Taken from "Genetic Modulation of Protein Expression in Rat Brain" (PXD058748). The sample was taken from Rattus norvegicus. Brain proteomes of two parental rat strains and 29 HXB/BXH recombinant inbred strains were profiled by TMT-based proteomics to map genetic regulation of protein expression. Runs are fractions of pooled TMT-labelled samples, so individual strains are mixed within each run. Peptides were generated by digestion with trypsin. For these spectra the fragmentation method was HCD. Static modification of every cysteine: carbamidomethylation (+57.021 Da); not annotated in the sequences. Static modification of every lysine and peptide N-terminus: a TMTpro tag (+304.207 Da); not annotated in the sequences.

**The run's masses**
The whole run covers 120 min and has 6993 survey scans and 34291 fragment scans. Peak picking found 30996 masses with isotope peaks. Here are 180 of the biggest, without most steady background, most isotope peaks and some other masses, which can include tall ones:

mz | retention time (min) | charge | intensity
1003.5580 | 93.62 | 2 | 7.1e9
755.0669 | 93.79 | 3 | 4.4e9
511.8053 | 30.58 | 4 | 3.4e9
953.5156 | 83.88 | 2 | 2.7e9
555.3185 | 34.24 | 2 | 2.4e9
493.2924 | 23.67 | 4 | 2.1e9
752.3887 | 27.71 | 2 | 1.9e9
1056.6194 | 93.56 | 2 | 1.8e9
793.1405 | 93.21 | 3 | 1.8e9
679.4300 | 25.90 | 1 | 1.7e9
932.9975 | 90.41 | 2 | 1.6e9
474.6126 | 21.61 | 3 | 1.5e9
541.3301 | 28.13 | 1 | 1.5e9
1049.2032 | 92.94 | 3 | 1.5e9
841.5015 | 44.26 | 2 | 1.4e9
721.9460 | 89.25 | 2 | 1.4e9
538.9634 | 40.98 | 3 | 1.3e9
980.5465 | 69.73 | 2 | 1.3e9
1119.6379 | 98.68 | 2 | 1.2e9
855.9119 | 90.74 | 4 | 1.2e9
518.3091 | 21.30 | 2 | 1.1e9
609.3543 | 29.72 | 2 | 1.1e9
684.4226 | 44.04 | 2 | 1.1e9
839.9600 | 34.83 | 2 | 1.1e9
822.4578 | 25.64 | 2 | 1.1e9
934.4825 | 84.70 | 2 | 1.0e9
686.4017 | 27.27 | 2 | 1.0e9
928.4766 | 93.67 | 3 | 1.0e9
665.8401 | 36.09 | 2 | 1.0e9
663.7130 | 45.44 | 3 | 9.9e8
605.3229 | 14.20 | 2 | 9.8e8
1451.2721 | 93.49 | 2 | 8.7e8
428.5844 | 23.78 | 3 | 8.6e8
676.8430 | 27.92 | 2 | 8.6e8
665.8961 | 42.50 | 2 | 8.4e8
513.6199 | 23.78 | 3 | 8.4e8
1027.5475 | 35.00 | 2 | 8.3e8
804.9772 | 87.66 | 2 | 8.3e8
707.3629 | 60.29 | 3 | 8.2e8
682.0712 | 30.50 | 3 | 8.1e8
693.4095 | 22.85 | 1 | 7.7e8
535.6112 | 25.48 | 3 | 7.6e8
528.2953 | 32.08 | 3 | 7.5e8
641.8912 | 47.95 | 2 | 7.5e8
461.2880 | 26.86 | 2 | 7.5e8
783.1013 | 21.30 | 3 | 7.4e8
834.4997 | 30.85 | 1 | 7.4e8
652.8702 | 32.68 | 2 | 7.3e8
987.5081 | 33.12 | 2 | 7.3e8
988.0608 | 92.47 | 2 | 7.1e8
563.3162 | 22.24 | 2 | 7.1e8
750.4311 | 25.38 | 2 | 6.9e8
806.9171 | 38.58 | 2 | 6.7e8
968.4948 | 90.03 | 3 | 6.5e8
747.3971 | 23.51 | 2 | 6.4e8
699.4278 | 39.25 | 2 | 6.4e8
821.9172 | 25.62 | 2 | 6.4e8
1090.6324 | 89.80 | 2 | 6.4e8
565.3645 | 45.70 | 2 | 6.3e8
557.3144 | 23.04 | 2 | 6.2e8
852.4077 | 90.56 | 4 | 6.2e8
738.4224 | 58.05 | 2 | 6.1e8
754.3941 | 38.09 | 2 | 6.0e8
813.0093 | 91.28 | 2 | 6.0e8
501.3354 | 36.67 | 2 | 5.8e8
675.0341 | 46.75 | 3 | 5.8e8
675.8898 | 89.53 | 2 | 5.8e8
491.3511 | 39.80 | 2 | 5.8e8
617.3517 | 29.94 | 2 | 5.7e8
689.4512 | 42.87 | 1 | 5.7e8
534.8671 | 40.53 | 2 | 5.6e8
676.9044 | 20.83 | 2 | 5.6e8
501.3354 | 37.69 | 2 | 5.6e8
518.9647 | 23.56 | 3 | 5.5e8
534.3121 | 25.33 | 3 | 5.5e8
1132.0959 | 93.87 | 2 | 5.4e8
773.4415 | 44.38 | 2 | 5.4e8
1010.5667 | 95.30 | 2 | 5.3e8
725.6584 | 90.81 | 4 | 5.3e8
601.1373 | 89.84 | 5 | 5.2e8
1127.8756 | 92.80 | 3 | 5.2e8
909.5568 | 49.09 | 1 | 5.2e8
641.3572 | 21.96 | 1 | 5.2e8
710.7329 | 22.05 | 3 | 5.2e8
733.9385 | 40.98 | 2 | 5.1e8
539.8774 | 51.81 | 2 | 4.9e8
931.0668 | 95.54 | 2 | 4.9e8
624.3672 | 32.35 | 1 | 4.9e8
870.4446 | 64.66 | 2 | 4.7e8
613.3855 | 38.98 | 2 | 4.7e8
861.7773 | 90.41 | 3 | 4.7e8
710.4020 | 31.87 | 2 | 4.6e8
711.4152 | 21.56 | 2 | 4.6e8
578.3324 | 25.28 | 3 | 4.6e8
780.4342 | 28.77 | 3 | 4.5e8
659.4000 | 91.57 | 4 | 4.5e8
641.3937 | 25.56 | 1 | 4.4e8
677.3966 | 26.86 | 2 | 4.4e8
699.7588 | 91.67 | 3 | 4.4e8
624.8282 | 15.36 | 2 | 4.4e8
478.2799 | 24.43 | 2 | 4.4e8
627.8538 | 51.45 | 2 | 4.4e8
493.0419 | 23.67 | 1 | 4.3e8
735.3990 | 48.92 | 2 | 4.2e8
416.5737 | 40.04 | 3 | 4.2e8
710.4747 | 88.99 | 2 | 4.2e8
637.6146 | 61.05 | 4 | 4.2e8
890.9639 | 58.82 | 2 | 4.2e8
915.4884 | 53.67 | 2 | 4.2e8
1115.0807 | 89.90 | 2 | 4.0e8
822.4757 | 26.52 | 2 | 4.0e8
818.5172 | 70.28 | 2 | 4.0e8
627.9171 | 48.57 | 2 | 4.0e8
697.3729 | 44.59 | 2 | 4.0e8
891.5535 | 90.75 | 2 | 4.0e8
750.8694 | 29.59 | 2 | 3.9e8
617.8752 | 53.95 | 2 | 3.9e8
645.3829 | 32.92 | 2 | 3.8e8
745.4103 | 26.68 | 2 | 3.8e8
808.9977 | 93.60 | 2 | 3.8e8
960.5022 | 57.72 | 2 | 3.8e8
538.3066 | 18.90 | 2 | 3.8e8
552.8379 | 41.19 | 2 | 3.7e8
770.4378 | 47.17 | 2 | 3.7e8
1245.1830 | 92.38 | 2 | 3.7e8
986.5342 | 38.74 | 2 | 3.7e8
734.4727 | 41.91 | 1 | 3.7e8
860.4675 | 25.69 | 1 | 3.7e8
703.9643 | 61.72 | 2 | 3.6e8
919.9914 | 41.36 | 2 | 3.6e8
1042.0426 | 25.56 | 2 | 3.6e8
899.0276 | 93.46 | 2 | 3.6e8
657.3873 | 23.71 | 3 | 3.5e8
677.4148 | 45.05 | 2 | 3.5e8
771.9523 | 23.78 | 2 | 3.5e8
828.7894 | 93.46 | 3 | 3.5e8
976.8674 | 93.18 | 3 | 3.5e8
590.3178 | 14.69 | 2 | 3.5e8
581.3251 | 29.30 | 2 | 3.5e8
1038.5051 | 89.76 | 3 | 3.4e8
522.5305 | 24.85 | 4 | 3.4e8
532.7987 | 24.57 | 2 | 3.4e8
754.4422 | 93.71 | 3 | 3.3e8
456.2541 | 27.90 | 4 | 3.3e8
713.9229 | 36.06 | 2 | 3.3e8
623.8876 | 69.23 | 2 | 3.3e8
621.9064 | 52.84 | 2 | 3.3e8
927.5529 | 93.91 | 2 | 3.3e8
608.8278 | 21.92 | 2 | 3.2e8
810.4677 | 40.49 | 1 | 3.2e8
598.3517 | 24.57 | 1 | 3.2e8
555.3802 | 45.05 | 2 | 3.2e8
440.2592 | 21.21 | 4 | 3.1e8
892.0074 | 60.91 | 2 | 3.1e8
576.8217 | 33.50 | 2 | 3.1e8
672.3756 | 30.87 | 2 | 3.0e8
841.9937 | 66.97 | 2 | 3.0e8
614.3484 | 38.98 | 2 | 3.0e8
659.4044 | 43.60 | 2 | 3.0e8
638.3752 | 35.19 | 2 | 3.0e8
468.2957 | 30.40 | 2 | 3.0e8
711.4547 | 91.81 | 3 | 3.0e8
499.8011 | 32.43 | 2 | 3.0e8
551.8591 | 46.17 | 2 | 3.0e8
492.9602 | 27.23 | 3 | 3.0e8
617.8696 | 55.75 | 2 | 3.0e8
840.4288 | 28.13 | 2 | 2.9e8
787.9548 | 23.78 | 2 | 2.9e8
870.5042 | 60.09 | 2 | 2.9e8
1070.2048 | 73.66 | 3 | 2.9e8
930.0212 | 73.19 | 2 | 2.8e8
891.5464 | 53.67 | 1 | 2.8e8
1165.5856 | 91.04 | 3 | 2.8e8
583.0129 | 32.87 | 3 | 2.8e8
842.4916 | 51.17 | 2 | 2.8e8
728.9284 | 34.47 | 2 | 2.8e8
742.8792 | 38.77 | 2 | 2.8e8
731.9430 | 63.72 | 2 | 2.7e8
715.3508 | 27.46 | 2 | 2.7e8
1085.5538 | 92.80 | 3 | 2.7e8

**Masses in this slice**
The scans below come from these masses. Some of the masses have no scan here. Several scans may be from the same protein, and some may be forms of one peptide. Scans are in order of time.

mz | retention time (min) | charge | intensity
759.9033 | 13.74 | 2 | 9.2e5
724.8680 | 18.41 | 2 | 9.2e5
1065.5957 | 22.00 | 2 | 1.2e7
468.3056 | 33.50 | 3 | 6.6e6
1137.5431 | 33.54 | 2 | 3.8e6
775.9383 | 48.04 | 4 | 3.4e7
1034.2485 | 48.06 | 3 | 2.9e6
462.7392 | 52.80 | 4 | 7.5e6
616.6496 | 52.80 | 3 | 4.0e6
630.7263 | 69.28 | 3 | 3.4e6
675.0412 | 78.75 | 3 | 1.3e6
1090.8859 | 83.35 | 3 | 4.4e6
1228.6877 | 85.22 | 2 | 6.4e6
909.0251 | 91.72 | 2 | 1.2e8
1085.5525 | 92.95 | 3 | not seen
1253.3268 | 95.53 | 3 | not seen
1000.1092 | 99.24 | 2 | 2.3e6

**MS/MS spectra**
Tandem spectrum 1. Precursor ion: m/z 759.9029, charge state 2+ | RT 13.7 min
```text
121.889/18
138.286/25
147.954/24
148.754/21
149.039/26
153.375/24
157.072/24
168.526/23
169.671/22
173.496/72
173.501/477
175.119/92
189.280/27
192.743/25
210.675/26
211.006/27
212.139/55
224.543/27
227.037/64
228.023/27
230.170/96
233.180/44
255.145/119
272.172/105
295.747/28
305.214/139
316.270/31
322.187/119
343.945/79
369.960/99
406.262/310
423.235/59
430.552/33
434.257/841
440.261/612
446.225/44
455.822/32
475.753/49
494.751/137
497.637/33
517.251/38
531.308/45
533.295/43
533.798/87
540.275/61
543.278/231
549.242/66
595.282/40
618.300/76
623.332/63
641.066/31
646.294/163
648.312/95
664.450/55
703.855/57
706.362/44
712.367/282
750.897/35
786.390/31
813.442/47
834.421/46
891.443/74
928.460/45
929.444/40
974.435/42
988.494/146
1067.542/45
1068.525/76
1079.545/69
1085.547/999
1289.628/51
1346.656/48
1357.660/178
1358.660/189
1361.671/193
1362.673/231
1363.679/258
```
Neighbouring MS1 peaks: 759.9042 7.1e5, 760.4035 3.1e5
Fragment annotation:
175.119 → y1
272.172 → y2
440.261 → y4
706.362 → y6
834.421 → y8
891.443 → y9
446.225 → y9^2
988.494 → y10
494.751 → y10^2
1085.547 → y11
543.278 → y11^2
434.257 → b1
531.308 → b2
813.442 → b6
475.753 → b7^2
1079.545 → b8
540.275 → b8^2
255.145 → y2-NH3
423.235 → y4-NH3
1067.542 → y11-H2O
1068.525 → y11-NH3
406.262 → a1
750.897 → p-H2O^2
517.251 → internal PPGGAH
549.242 → internal PGGAHE
305.214 → tag ion
Best match: EPPGGAHEPAPR
ID confidence: high, 99%
Also possible: none

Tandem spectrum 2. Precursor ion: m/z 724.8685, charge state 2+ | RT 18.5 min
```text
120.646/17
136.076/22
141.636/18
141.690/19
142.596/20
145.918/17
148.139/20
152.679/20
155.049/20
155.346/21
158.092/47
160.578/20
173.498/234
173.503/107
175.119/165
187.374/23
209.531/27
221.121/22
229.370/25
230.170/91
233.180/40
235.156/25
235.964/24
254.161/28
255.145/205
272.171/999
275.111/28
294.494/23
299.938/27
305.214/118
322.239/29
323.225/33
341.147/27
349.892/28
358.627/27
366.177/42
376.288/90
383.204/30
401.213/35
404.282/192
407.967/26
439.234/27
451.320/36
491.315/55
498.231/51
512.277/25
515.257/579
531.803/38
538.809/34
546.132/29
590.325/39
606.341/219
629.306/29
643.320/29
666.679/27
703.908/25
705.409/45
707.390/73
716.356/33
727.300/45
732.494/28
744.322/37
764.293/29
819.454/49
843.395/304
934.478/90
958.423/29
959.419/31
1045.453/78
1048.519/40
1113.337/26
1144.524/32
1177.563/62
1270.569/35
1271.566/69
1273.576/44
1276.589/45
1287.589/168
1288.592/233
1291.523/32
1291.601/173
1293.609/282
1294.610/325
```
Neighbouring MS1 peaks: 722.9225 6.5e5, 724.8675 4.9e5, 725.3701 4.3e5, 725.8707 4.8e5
Fragment annotation:
175.119 → y1
272.171 → y2
401.213 → y3
515.257 → y4
744.322 → y6
843.395 → y7
958.423 → y8
1045.453 → y9
404.282 → b1
491.315 → b2
606.341 → b3
705.409 → b4
819.454 → b5
934.478 → b6
1048.519 → b7
1177.563 → b8
158.092 → y1-NH3
254.161 → y2-H2O
255.145 → y2-NH3
383.204 → y3-H2O
498.231 → y4-NH3
727.300 → y6-NH3
376.288 → a1
716.356 → p-NH3^2
341.147 → internal NEP
305.214 → tag ion
959.419 → y8 iso1
Best match: VSDVNDNEPR
ID confidence: high, 99%
Also possible: none

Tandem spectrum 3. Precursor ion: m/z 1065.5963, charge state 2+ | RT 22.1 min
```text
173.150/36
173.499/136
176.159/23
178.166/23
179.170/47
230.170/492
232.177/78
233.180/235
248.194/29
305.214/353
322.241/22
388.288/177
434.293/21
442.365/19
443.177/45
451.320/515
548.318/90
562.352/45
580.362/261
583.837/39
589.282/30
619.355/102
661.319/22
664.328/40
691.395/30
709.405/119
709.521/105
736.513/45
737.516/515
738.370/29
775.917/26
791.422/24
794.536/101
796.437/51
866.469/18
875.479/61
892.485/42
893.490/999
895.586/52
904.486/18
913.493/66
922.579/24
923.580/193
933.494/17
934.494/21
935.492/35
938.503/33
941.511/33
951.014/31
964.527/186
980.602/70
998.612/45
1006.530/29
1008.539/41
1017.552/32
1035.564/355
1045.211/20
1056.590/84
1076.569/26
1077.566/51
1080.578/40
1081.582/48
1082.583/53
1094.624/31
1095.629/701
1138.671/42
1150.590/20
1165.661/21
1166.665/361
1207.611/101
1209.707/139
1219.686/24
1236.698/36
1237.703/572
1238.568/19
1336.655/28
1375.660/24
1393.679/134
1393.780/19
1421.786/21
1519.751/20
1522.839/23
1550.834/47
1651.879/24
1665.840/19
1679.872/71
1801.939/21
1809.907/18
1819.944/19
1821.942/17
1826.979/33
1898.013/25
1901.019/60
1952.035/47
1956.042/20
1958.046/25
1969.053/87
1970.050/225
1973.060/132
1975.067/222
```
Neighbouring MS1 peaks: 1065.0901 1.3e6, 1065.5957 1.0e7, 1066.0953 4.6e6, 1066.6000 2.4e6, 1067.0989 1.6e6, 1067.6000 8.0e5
Fragment annotation:
451.320 → y1
580.362 → y2
709.405 → y3
796.437 → y4
893.490 → y5
964.527 → y6
1035.564 → y7
1150.590 → y8
1207.611 → y9
1336.655 → y10
1393.679 → y11
737.516 → b1
794.536 → b2
923.580 → b3
980.602 → b4
1095.629 → b5
1166.665 → b6
583.837 → b6^2
1237.703 → b7
619.355 → b7^2
1421.786 → b9
1550.834 → b10
775.917 → b10^2
1679.872 → b11
434.293 → y1-NH3
562.352 → y2-H2O
691.395 → y3-H2O
875.479 → y5-H2O
1017.552 → y7-H2O
1375.660 → y11-H2O
1219.686 → b7-H2O
709.521 → a1
895.586 → a3
1138.671 → a6
1209.707 → a7
1522.839 → a10
1651.879 → a11
1056.590 → p-H2O^2
443.177 → internal PSEE
305.214 → tag ion
Best match: KGEGDAAPSEEK
ID confidence: high, 99%
Also possible: none

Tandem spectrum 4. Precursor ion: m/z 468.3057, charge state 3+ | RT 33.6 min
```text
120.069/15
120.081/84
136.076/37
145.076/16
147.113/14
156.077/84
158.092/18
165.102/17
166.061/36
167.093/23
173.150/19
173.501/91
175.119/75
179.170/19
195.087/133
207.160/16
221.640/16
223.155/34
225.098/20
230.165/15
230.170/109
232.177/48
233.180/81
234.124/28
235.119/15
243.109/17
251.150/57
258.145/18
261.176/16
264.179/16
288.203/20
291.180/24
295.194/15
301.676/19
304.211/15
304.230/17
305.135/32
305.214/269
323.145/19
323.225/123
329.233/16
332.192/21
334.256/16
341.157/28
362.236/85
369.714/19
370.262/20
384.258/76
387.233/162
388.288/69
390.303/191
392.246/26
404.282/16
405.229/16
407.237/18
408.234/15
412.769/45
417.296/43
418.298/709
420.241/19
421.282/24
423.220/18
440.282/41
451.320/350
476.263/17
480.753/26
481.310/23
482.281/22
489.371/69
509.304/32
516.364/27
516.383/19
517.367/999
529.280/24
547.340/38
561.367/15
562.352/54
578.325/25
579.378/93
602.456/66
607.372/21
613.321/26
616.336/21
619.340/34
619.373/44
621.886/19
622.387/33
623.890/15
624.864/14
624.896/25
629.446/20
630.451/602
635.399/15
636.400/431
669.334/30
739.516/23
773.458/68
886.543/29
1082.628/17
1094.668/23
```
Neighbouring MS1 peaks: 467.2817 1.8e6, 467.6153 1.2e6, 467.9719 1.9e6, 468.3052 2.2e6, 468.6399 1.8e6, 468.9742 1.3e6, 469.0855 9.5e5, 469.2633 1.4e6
Fragment annotation:
451.320 → y1
579.378 → y2
636.400 → y3
773.458 → y4
387.233 → y4^2
418.298 → b1
630.451 → b3
384.258 → b4^2
412.769 → b5^2
561.367 → y2-H2O
562.352 → y2-NH3
619.373 → y3-NH3
390.303 → a1
602.456 → a3
167.093 → internal HG-CO
195.087 → internal HG
323.145 → internal HGQ
407.237 → internal LVHG
305.214 → tag ion
Best match: LLVHGQK
ID confidence: low, 45%
Also possible: LVLHGQK, very low, 30%

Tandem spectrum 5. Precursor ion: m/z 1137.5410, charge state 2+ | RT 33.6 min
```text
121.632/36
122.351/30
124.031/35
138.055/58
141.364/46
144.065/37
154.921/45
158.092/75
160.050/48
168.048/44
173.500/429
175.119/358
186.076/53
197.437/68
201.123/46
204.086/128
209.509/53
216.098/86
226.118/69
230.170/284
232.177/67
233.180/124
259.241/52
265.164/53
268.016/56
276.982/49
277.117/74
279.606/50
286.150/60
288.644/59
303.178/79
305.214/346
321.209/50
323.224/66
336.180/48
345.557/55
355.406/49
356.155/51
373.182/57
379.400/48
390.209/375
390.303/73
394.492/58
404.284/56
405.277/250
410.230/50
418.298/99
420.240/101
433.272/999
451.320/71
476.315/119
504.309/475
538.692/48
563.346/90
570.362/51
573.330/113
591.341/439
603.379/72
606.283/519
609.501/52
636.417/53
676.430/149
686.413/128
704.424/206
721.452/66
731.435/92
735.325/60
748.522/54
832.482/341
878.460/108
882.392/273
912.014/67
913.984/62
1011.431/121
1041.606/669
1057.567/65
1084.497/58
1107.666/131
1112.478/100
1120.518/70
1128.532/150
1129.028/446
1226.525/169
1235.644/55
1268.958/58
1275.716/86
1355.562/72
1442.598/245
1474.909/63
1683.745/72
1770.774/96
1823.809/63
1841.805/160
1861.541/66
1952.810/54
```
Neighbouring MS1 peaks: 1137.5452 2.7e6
Fragment annotation:
175.119 → y1
303.178 → y2
390.209 → y3
606.283 → y5
735.325 → y6
882.392 → y7
1011.431 → y8
1112.478 → y9
1226.525 → y10
1355.562 → y11
1442.598 → y12
1683.745 → y14
1770.774 → y15
1841.805 → y16
433.272 → b1
504.309 → b2
591.341 → b3
704.424 → b4
832.482 → b5
158.092 → y1-NH3
286.150 → y2-NH3
373.182 → y3-NH3
1823.809 → y16-H2O
573.330 → b3-H2O
686.413 → b4-H2O
405.277 → a1
476.315 → a2
563.346 → a3
676.430 → a4
1128.532 → p-H2O^2
1129.028 → p-NH3^2
201.123 → internal SL
216.098 → internal QS
277.117 → internal EF
305.214 → tag ion
Best match: QASLQSENTEFESESQR
ID confidence: high, 99%
Also possible: none

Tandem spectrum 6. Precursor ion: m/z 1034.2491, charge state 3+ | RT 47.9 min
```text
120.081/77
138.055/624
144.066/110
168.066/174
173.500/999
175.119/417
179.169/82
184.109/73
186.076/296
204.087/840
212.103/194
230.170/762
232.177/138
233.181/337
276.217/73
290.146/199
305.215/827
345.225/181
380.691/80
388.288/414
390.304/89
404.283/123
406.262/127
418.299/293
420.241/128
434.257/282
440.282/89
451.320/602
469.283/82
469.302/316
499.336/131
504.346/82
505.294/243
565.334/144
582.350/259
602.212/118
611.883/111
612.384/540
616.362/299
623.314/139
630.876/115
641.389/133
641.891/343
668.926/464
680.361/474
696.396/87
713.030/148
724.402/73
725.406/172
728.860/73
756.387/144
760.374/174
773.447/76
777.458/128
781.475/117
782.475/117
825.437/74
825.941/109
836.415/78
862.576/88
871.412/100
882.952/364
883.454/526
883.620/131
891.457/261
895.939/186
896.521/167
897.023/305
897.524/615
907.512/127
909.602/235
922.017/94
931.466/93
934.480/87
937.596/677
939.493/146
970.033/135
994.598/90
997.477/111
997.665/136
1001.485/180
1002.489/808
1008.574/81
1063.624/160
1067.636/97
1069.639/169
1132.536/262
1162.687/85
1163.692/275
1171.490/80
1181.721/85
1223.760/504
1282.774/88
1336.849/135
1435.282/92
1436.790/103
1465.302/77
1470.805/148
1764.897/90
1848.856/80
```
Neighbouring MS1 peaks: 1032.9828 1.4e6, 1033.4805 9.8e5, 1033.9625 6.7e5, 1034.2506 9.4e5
Fragment annotation:
451.320 → y1
883.620 → y2
997.665 → y3
499.336 → y3^2
1223.760 → y5
612.384 → y5^2
1336.849 → y6
668.926 → y6^2
434.257 → b1
505.294 → b2
937.596 → b3
469.302 → b3^2
1163.692 → b5
582.350 → b5^2
630.876 → b6^2
696.396 → b7^2
825.437 → b9^2
1764.897 → b10
882.952 → b10^2
939.493 → b11^2
406.262 → a1
909.602 → a3
602.212 → internal PMEED
773.447 → internal PENK
305.215 → tag ion
825.941 → b9^2 iso1
883.454 → b10^2 iso1
Best match: EAKPEPMEEDLPENKK
ID confidence: high, 99%
Also possible: none

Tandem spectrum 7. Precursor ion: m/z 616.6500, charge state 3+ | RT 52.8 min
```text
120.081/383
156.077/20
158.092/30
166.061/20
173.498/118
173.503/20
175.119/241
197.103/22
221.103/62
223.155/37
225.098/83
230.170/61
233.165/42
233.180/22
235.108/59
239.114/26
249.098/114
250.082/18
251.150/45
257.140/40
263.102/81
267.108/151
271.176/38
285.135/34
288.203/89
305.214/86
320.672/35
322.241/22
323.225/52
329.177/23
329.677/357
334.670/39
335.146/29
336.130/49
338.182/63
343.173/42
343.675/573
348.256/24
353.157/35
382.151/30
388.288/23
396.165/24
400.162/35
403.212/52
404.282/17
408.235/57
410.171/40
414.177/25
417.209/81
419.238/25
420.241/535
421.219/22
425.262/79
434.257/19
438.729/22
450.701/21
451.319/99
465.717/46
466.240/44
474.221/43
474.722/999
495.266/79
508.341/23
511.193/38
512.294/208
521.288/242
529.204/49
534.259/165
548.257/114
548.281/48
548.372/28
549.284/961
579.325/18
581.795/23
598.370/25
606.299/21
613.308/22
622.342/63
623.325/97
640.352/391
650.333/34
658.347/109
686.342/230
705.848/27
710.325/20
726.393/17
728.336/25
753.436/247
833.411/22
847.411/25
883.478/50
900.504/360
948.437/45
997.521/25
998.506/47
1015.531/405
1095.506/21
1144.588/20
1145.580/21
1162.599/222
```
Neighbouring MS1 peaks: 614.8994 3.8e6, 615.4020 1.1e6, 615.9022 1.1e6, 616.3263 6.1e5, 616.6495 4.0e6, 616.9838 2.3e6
Fragment annotation:
175.119 → y1
288.203 → y2
425.262 → y3
512.294 → y4
640.352 → y5
753.436 → y6
900.504 → y7
1015.531 → y8
1162.599 → y9
650.333 → y10^2
420.241 → b1
549.284 → b2
686.342 → b3
343.675 → b3^2
833.411 → b4
417.209 → b4^2
948.437 → b5
474.722 → b5^2
1095.506 → b6
548.257 → b6^2
158.092 → y1-NH3
271.176 → y2-NH3
408.235 → y3-NH3
495.266 → y4-NH3
622.342 → y5-H2O
623.325 → y5-NH3
883.478 → y7-NH3
997.521 → y8-H2O
998.506 → y8-NH3
1144.588 → y9-H2O
1145.580 → y9-NH3
705.848 → y11-H2O^2
334.670 → b3-H2O^2
465.717 → b5-H2O^2
521.288 → a2
658.347 → a3
197.103 → internal SH-CO
223.155 → internal HI-CO
225.098 → internal SH
235.108 → internal FD-CO
239.114 → internal EH-CO
249.098 → internal EH-H2O
251.150 → internal HI
257.140 → internal HF-CO
263.102 → internal FD
267.108 → internal EH
285.135 → internal HF
335.146 → internal QSH-H2O
338.182 → internal SHI
353.157 → internal QSH
396.165 → internal EHF-H2O
400.162 → internal HFD
410.171 → internal FDF
414.177 → internal EHF
466.240 → internal IQSH
529.204 → internal EHFD
120.081 → Imm-F
305.214 → tag ion
Best match: DEHFDFIQSHIR
ID confidence: high, 99%
Also possible: none

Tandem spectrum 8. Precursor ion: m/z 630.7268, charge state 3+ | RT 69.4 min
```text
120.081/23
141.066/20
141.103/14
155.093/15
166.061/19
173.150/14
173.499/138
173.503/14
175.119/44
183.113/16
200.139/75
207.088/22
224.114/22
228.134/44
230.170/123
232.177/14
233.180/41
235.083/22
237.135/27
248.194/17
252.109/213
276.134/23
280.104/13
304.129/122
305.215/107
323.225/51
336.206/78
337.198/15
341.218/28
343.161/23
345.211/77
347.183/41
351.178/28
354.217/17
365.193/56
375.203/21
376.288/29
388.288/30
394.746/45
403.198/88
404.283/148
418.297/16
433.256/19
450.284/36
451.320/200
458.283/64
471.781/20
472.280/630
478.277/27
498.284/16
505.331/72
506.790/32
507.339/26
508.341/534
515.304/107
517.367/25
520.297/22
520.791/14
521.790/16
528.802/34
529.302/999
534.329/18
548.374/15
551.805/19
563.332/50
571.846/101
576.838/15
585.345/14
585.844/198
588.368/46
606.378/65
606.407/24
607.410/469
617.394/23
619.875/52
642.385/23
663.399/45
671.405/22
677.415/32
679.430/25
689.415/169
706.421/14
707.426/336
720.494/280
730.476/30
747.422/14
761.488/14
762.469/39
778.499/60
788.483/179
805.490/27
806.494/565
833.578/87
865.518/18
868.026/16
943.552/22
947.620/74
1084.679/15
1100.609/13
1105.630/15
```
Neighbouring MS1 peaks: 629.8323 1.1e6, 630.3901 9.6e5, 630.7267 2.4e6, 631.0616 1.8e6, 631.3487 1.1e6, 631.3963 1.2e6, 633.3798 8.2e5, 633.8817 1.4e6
Fragment annotation:
451.320 → y1
508.341 → y2
607.410 → y3
720.494 → y4
833.578 → y5
947.620 → y6
1084.679 → y7
404.283 → b1
505.331 → b2
606.378 → b3
707.426 → b4
806.494 → b5
943.552 → b6
472.280 → b6^2
529.302 → b7^2
585.844 → b8^2
642.385 → b9^2
534.329 → y7-NH3^2
588.368 → b3-H2O
689.415 → b4-H2O
788.483 → b5-H2O
520.297 → b7-H2O^2
520.791 → b7-NH3^2
576.838 → b8-H2O^2
376.288 → a1
679.430 → a4
778.499 → a5
200.139 → internal NI-CO
224.114 → internal HN-CO
228.134 → internal NI
237.135 → internal VH
252.109 → internal HN
341.218 → internal NII
351.178 → internal VHN
365.193 → internal HNI
478.277 → internal HNII
305.215 → tag ion
Best match: VTTTVHNIIVGK
ID confidence: high, 99%
Also possible: none

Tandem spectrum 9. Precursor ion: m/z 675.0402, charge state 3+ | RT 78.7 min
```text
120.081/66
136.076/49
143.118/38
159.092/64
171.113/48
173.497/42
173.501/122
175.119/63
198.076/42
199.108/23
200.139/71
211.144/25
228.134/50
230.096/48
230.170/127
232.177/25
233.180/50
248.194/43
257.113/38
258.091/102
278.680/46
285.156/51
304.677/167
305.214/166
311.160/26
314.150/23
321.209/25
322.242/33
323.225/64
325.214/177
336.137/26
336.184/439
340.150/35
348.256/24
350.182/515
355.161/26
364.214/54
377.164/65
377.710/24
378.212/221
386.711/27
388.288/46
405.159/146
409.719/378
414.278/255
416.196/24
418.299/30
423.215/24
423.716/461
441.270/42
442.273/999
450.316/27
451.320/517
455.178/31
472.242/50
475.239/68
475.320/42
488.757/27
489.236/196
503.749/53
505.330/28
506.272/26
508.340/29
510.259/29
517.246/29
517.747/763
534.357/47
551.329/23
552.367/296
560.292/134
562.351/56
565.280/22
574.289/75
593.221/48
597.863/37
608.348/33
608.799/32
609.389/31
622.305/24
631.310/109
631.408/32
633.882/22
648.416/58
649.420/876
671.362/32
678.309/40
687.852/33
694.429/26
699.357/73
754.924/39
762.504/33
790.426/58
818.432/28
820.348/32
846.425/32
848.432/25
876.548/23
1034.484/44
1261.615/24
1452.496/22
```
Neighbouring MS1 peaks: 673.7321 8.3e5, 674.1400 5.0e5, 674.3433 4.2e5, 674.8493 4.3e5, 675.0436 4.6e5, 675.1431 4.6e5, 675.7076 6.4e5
Fragment annotation:
451.320 → y1
552.367 → y2
649.420 → y3
325.214 → y3^2
762.504 → y4
876.548 → y5
442.273 → b1
699.357 → b3
350.182 → b3^2
846.425 → b4
423.716 → b4^2
489.236 → b5^2
1034.484 → b6
517.747 → b6^2
574.289 → b7^2
1261.615 → b8
631.310 → b8^2
687.852 → b9^2
534.357 → y2-H2O
631.408 → y3-H2O
565.280 → b7-H2O^2
622.305 → b8-H2O^2
414.278 → a1
671.362 → a3
818.432 → a4
143.118 → internal GI-CO
171.113 → internal GI
199.108 → internal PT
200.139 → internal IN-CO
211.144 → internal IP
228.134 → internal IN
230.096 → internal PC-CO
258.091 → internal PC
285.156 → internal GIN
336.137 → internal FMG
405.159 → internal PCF
416.196 → internal MGIN
593.221 → internal PCFMG
120.081 → Imm-F
305.214 → tag ion
Best match: HPCFMGINIPTK
ID confidence: high, 99%
Also possible: none

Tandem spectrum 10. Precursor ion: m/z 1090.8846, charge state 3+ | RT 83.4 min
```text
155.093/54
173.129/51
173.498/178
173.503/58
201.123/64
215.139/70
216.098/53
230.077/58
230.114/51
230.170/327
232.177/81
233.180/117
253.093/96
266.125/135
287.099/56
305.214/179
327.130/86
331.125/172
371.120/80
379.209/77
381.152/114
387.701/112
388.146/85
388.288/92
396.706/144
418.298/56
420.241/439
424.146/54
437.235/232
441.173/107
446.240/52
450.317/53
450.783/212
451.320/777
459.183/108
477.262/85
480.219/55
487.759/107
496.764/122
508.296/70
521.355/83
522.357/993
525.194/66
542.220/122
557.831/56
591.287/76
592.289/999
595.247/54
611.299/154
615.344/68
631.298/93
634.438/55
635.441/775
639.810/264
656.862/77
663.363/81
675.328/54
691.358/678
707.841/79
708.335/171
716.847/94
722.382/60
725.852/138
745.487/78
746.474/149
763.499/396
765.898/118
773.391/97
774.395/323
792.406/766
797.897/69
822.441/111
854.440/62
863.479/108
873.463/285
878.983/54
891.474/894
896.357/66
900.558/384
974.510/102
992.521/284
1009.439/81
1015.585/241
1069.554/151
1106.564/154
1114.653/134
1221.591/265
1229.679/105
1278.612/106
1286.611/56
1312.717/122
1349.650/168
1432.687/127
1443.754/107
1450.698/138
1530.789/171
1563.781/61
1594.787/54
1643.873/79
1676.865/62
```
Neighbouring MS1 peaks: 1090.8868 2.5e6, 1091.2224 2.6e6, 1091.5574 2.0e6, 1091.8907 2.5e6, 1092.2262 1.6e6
Fragment annotation:
451.320 → y1
522.357 → y2
635.441 → y3
763.499 → y4
900.558 → y5
450.783 → y5^2
1015.585 → y6
508.296 → y6^2
1114.653 → y7
557.831 → y7^2
1229.679 → y8
615.344 → y8^2
1594.787 → y11
797.897 → y11^2
854.440 → y12^2
420.241 → b1
477.262 → b2
592.289 → b3
691.358 → b4
792.406 → b5
891.474 → b6
992.521 → b7
1106.564 → b8
1221.591 → b9
1278.612 → b10
1349.650 → b11
1450.698 → b12
1563.781 → b13
1676.865 → b14
745.487 → y4-H2O
746.474 → y4-NH3
1443.754 → y10-CH4SO
1530.789 → y11-CH4SO
765.898 → y11-CH4SO^2
1643.873 → y12-CH4SO
822.441 → y12-CH4SO^2
774.395 → b5-H2O
873.463 → b6-H2O
974.510 → b7-H2O
1432.687 → b12-H2O
663.363 → a4
863.479 → a6
1069.554 → p-CH4SO^3
173.129 → internal VT-CO
201.123 → internal VT
215.139 → internal TI
216.098 → internal TN
230.077 → internal ND
230.114 → internal GAT
253.093 → internal DH
266.125 → internal HQ
287.099 → internal NDG
331.125 → internal TND
379.209 → internal HQI
381.152 → internal DHQ
388.146 → internal TNDG
480.219 → internal VDHQ
305.214 → tag ion
Best match: DGDVTVTNDGATILSM(ox)MDVDHQIAK
ID confidence: low, 55%
Also possible: DGDVTVTNDGATILSMM(ox)DVDHQIAK, low, 40%

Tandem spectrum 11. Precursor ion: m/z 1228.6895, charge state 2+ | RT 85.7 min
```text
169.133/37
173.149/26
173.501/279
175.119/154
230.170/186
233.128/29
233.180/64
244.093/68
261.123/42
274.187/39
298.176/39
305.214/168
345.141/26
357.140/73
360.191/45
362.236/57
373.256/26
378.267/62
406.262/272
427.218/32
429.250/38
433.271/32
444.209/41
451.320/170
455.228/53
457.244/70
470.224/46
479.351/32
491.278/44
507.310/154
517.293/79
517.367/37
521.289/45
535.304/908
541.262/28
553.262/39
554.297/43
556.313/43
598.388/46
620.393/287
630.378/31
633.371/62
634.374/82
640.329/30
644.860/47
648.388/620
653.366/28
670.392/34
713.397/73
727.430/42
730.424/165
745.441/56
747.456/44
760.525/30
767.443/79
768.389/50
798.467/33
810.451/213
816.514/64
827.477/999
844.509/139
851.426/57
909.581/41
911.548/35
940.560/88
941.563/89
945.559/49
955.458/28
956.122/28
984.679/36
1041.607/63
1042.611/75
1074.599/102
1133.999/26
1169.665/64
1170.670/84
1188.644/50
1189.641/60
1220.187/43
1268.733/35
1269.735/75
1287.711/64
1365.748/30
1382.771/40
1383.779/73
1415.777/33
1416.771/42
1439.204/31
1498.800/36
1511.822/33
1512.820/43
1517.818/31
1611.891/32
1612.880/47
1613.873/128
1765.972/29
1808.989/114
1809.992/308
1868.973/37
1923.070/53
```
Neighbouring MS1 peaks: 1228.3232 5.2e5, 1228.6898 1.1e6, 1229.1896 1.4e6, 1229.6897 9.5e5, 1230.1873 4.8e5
Fragment annotation:
175.119 → y1
274.187 → y2
373.256 → y3
633.371 → y5
730.424 → y6
827.477 → y7
940.560 → y8
1041.607 → y9
1169.665 → y10
1268.733 → y11
1382.771 → y12
1511.822 → y13
1612.880 → y14
1808.989 → y16
406.262 → b1
535.304 → b2
648.388 → b3
745.441 → b4
844.509 → b5
945.559 → b6
1074.599 → b7
1188.644 → b8
1287.711 → b9
1415.777 → b10
713.397 → y6-NH3
810.451 → y7-NH3
1365.748 → y12-NH3
517.293 → b2-H2O
630.378 → b3-H2O
727.430 → b4-H2O
1498.800 → b11-H2O
1611.891 → b12-H2O
378.267 → a1
507.310 → a2
620.393 → a3
816.514 → a5
233.128 → internal PY-CO
244.093 → internal EN
261.123 → internal PY
298.176 → internal PVT
345.141 → internal TEN
360.191 → internal PYV
427.218 → internal PVTE
444.209 → internal VTEN
455.228 → internal PPPY
457.244 → internal PPYV
541.262 → internal PVTEN
554.297 → internal PPPYV
556.313 → internal PPYVV
640.329 → internal PVTENV
653.366 → internal PPPYVV
305.214 → tag ion
941.563 → y8 iso1
1042.611 → y9 iso1
1170.670 → y10 iso1
1189.641 → b8 iso1
1416.771 → b10 iso1
1512.820 → y13 iso1
Best match: TELPVTENVQTIPPPYVVR
ID confidence: high, 99%
Also possible: none

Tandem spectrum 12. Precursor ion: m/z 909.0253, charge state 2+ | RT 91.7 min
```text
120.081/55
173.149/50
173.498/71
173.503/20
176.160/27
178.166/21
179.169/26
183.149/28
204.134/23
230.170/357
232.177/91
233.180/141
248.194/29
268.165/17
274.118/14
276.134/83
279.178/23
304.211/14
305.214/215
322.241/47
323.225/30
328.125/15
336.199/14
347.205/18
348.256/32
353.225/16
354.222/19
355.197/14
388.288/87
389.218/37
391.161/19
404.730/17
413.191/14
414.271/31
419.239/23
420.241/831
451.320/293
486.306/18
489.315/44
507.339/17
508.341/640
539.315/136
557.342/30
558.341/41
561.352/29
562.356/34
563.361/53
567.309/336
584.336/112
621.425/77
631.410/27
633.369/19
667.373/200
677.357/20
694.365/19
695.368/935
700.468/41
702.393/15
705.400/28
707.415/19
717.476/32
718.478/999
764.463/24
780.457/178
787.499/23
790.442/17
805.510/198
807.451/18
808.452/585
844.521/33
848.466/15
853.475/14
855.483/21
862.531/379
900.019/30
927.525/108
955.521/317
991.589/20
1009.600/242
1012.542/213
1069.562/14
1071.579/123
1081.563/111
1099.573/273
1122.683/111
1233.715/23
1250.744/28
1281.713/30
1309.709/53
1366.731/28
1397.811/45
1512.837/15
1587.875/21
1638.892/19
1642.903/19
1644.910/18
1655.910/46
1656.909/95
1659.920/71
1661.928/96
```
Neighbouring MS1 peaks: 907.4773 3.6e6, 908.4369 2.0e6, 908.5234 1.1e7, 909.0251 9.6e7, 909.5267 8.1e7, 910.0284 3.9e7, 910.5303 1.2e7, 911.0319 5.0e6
Fragment annotation:
451.320 → y1
508.341 → y2
621.425 → y3
718.478 → y4
805.510 → y5
862.531 → y6
1009.600 → y7
1122.683 → y8
1250.744 → y9
1397.811 → y10
420.241 → b1
567.309 → b2
695.368 → b3
808.452 → b4
955.521 → b5
1012.542 → b6
1099.573 → b7
1309.709 → b9
1366.731 → b10
700.468 → y4-H2O
787.499 → y5-H2O
844.521 → y6-H2O
991.589 → y7-H2O
1233.715 → y9-NH3
677.357 → b3-H2O
790.442 → b4-H2O
1081.563 → b7-H2O
539.315 → a2
667.373 → a3
780.457 → a4
927.525 → a5
1071.579 → a7
1281.713 → a9
900.019 → p-H2O^2
268.165 → internal PLG
276.134 → internal FQ
355.197 → internal GSPL
389.218 → internal FQL
120.081 → Imm-F
305.214 → tag ion
Best match: DFQLFGSPLGK
ID confidence: high, 99%
Also possible: none

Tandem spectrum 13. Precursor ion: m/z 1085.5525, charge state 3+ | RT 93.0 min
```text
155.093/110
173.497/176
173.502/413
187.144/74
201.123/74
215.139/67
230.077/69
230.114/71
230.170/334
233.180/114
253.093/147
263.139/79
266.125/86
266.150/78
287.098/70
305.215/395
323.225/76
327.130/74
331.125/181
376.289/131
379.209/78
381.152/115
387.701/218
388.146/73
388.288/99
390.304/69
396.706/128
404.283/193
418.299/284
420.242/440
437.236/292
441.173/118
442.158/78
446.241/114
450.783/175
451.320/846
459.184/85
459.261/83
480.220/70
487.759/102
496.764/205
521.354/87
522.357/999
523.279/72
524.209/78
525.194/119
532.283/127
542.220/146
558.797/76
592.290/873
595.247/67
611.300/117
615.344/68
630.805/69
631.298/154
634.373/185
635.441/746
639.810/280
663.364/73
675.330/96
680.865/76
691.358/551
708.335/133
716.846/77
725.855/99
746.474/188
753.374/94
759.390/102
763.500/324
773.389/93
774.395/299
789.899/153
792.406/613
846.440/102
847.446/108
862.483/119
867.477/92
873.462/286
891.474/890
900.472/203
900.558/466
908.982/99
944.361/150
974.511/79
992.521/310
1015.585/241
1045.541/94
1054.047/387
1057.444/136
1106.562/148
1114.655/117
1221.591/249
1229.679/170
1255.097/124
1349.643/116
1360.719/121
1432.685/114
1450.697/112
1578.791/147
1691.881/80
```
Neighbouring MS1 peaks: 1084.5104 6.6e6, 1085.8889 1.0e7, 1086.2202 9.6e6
Fragment annotation:
451.320 → y1
522.357 → y2
635.441 → y3
763.500 → y4
900.558 → y5
450.783 → y5^2
1015.585 → y6
1114.655 → y7
1229.679 → y8
615.344 → y8^2
1360.719 → y9
680.865 → y9^2
1578.791 → y11
789.899 → y11^2
1691.881 → y12
846.440 → y12^2
420.242 → b1
592.290 → b3
691.358 → b4
792.406 → b5
891.474 → b6
992.521 → b7
1106.562 → b8
1221.591 → b9
1349.643 → b11
1450.697 → b12
746.474 → y4-NH3
774.395 → b5-H2O
873.462 → b6-H2O
974.511 → b7-H2O
1432.685 → b12-H2O
663.364 → a4
187.144 → internal TI-CO
201.123 → internal VT
215.139 → internal TI
230.077 → internal ND
230.114 → internal GAT
253.093 → internal DH
266.125 → internal HQ
287.098 → internal NDG
331.125 → internal TND
379.209 → internal HQI
381.152 → internal DHQ
388.146 → internal TNDG
480.220 → internal VDHQ
305.215 → tag ion
Best match: DGDVTVTNDGATILSMMDVDHQIAK
ID confidence: high, 99%
Also possible: none

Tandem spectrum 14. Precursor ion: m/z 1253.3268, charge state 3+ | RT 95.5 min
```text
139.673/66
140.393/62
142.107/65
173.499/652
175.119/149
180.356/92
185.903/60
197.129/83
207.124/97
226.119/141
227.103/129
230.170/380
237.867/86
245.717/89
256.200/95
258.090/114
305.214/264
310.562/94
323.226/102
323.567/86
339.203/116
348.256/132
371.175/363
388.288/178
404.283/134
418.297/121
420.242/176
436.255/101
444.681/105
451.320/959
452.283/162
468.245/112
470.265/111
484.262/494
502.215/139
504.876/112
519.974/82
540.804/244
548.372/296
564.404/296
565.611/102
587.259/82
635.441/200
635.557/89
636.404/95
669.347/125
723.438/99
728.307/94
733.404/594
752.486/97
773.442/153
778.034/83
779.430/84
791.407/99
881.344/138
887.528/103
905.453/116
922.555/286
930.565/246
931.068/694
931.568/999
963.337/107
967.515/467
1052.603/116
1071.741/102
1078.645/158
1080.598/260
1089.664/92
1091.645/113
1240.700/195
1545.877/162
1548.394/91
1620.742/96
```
Fragment annotation:
451.320 → y1
564.404 → y2
635.441 → y3
922.555 → y6
1078.645 → y8
1545.877 → y12
773.442 → y12^2
420.242 → b1
733.404 → b4
967.515 → b6
484.262 → b6^2
1080.598 → b7
540.804 → b7^2
669.347 → b9^2
791.407 → b11^2
1052.603 → a7
339.203 → internal PQI
371.175 → internal IPC
468.245 → internal LEPQ
502.215 → internal PCLM
728.307 → internal PCLMPE
305.214 → tag ion
Best match: DIAEPHIPCLMPEYLEPQIEGVSEAALK
ID confidence: fairly high, 90%
Also possible: none

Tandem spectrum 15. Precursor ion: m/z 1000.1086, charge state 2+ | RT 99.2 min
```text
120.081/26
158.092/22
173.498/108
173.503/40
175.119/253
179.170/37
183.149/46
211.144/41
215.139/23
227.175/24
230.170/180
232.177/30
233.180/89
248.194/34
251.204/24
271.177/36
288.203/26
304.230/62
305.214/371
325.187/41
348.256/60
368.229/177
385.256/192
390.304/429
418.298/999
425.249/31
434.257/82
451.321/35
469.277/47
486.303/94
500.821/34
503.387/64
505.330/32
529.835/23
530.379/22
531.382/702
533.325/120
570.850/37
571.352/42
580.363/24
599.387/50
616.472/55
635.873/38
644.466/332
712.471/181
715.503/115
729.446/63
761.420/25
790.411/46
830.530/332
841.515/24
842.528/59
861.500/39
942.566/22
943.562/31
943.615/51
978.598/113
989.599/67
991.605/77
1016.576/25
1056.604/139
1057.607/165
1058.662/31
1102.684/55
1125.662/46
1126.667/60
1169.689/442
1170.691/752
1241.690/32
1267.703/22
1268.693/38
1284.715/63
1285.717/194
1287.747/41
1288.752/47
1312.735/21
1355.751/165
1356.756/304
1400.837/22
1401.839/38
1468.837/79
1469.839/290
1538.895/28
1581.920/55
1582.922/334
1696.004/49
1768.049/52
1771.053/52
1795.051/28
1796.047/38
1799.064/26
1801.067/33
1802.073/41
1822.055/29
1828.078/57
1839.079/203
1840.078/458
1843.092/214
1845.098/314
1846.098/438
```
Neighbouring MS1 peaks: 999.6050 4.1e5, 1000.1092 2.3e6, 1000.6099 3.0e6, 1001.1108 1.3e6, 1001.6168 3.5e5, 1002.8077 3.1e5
Fragment annotation:
175.119 → y1
288.203 → y2
385.256 → y3
486.303 → y4
599.387 → y5
712.471 → y6
841.515 → y7
942.566 → y8
1056.604 → y10
1169.689 → y11
1284.715 → y12
1355.751 → y13
1468.837 → y14
1581.920 → y15
418.298 → b1
531.382 → b2
644.466 → b3
715.503 → b4
830.530 → b5
943.615 → b6
1287.747 → b10
1400.837 → b11
158.092 → y1-NH3
271.177 → y2-NH3
368.229 → y3-NH3
469.277 → y4-NH3
390.304 → a1
503.387 → a2
616.472 → a3
991.605 → p-NH3^2
183.149 → internal PL-CO
211.144 → internal PL
215.139 → internal LT
227.175 → internal LL
305.214 → tag ion
1057.607 → y10 iso1
1288.752 → b10 iso1
Best match: LLLADLGGTELLTPLR
ID confidence: high, 99%
Also possible: none

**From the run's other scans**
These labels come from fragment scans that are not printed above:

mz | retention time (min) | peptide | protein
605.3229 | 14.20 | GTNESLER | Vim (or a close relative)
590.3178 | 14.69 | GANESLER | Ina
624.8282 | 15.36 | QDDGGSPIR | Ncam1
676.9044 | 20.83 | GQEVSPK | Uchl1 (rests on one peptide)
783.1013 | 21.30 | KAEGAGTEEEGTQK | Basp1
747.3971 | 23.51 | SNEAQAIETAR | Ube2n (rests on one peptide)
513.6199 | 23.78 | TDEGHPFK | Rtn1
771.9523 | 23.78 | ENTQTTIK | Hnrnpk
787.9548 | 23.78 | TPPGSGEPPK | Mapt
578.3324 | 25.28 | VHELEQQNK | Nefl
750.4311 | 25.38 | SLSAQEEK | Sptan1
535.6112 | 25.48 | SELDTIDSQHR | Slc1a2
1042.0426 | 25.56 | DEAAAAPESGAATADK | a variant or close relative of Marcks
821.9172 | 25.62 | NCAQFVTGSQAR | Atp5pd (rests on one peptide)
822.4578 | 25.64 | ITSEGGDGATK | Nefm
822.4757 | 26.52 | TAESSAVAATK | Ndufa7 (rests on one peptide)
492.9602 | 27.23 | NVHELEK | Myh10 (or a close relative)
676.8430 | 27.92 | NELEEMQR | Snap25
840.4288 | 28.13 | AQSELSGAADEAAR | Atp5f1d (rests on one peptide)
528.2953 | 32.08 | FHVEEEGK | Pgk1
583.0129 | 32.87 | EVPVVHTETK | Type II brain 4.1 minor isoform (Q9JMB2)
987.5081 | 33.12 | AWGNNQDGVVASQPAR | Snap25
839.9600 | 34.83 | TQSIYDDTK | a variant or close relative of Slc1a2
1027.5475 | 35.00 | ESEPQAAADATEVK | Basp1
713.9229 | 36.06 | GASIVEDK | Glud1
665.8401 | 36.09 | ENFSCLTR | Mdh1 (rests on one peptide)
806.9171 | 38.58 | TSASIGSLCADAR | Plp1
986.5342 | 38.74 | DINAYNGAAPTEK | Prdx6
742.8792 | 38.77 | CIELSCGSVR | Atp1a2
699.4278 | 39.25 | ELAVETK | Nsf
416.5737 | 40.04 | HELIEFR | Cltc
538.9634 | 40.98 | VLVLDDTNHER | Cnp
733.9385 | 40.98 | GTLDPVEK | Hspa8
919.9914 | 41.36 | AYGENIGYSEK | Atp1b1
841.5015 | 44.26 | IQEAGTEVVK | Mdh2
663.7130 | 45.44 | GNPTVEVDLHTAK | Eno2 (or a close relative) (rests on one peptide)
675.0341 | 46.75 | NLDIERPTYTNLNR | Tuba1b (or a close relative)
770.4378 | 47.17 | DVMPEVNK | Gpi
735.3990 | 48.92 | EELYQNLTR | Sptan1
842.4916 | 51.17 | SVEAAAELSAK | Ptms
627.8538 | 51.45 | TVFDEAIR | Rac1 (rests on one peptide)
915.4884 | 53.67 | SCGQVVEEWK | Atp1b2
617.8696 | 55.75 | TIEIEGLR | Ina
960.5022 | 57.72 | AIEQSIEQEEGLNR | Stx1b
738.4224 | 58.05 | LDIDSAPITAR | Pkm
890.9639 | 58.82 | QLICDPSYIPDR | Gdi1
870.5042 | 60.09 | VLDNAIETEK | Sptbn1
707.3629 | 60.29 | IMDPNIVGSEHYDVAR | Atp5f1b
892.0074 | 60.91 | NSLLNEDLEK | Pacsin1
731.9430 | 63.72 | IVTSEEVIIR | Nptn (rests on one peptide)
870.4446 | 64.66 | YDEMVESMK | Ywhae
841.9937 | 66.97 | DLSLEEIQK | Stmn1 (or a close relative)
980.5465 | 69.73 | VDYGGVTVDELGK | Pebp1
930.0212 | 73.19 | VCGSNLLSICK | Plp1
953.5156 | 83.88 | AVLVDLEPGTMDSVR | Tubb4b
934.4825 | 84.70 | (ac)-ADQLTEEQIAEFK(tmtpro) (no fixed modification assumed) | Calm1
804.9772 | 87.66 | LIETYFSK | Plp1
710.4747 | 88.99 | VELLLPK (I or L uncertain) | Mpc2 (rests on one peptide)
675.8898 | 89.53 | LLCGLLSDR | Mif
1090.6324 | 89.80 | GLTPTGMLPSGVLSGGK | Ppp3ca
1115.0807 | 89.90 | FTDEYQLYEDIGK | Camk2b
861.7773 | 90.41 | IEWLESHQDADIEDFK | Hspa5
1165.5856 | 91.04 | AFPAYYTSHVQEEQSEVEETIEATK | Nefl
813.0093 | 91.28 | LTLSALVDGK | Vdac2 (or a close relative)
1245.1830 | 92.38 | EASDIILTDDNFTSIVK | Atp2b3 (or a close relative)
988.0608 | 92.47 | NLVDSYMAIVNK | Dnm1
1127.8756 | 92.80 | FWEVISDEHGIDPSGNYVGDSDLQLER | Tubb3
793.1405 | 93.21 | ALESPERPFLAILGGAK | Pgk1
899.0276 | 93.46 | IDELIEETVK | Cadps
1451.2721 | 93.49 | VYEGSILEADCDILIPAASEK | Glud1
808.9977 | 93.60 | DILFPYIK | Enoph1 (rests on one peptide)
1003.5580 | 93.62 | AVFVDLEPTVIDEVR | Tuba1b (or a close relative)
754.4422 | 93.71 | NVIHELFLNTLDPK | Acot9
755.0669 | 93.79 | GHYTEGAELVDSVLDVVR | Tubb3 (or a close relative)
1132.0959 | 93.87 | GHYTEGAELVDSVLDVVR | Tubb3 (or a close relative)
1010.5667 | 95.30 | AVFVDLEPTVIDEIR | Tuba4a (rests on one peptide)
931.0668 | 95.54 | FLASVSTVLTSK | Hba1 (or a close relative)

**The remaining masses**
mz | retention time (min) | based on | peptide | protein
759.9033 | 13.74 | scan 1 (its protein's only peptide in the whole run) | EPPGGAHEPAPR | Cacna1a (rests on one peptide)
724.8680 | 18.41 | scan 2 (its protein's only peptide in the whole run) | VSDVNDNEPR | Cdh19 (rests on one peptide)
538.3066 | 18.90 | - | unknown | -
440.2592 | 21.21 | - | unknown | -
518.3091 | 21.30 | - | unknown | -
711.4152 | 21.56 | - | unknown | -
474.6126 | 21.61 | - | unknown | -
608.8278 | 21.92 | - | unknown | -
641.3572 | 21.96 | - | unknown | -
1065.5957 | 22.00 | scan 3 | KGEGDAAPSEEK | Gap43
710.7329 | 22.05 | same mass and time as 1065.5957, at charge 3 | KGEGDAAPSEEK | Gap43
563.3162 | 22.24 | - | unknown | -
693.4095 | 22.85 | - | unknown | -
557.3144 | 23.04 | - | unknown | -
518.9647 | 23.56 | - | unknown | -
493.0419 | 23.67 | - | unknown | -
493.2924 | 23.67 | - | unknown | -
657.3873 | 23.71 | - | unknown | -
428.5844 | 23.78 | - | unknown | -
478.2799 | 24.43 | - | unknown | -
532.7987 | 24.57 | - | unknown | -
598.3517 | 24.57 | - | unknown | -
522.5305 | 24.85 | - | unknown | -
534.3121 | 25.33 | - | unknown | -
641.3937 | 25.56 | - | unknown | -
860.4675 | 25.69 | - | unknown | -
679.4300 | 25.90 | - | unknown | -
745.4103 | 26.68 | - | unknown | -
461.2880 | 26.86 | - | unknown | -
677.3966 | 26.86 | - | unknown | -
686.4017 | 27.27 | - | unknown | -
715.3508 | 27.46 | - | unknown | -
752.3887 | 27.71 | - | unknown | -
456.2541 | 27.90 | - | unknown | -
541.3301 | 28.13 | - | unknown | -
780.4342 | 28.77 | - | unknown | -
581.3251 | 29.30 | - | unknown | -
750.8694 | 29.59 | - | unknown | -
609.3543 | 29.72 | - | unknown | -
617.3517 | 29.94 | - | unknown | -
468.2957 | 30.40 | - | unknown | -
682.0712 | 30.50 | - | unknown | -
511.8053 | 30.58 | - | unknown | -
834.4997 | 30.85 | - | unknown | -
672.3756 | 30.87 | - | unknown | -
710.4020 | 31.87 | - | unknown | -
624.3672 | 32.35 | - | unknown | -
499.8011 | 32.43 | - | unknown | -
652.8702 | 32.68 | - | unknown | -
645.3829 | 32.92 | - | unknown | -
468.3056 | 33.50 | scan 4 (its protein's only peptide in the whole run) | LLVHGQK (only a guess) | Obscn, if the peptide is right (rests on one peptide)
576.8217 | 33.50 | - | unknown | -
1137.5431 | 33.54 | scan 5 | QASLQSENTEFESESQR | Mia2
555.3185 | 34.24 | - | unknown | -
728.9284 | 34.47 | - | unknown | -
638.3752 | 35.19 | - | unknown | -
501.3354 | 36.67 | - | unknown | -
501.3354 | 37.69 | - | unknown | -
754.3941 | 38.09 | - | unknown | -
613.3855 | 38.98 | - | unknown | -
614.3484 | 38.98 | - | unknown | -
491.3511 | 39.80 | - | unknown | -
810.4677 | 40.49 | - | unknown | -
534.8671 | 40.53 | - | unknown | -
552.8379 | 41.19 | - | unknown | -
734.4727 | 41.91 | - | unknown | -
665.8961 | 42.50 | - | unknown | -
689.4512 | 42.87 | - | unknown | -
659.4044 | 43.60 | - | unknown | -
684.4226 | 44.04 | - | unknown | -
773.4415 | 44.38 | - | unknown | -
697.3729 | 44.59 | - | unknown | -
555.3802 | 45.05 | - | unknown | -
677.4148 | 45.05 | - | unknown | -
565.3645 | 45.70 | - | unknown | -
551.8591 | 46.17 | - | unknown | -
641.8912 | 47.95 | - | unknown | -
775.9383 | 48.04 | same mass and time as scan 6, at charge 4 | EAKPEPMEEDLPENKK | Stip1
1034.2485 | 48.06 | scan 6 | EAKPEPMEEDLPENKK | Stip1
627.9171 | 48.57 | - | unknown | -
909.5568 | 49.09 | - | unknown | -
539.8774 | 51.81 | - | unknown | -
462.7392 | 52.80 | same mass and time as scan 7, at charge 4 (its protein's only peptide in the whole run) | DEHFDFIQSHIR | Dync1li1 (rests on one peptide)
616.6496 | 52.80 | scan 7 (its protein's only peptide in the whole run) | DEHFDFIQSHIR | Dync1li1 (rests on one peptide)
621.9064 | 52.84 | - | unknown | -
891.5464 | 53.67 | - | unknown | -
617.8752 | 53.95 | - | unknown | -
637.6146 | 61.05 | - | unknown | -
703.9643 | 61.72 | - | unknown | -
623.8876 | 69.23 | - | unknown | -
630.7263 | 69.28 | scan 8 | VTTTVHNIIVGK | Osbp
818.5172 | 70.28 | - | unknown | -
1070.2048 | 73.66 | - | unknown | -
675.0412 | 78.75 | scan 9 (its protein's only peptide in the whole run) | HPCFMGINIPTK | Ppat (rests on one peptide)
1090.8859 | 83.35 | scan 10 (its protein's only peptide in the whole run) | DGDVTVTNDGATILSM(ox)MDVDHQIAK (site uncertain) | Cct5 (rests on one peptide)
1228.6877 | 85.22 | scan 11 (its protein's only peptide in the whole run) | TELPVTENVQTIPPPYVVR | Babam1 (rests on one peptide)
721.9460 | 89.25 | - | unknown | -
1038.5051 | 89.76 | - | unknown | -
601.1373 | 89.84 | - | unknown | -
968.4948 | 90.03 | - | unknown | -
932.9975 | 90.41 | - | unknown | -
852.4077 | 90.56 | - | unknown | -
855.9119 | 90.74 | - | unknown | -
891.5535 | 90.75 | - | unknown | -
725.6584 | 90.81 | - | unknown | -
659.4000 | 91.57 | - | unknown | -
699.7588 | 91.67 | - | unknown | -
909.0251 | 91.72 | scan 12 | DFQLFGSPLGK | Tf
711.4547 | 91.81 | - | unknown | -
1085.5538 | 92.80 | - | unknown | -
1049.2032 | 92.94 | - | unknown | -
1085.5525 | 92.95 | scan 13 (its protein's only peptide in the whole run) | DGDVTVTNDGATILSMMDVDHQIAK | Cct5 (rests on one peptide)
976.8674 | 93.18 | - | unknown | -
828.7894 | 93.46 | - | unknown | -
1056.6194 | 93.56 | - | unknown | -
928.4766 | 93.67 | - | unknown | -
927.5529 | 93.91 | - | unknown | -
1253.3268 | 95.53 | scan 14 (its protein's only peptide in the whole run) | DIAEPHIPCLMPEYLEPQIEGVSEAALK | Ptcd3 (rests on one peptide)
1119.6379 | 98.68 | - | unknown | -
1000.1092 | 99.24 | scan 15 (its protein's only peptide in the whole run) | LLLADLGGTELLTPLR | Vwa5al1 (rests on one peptide)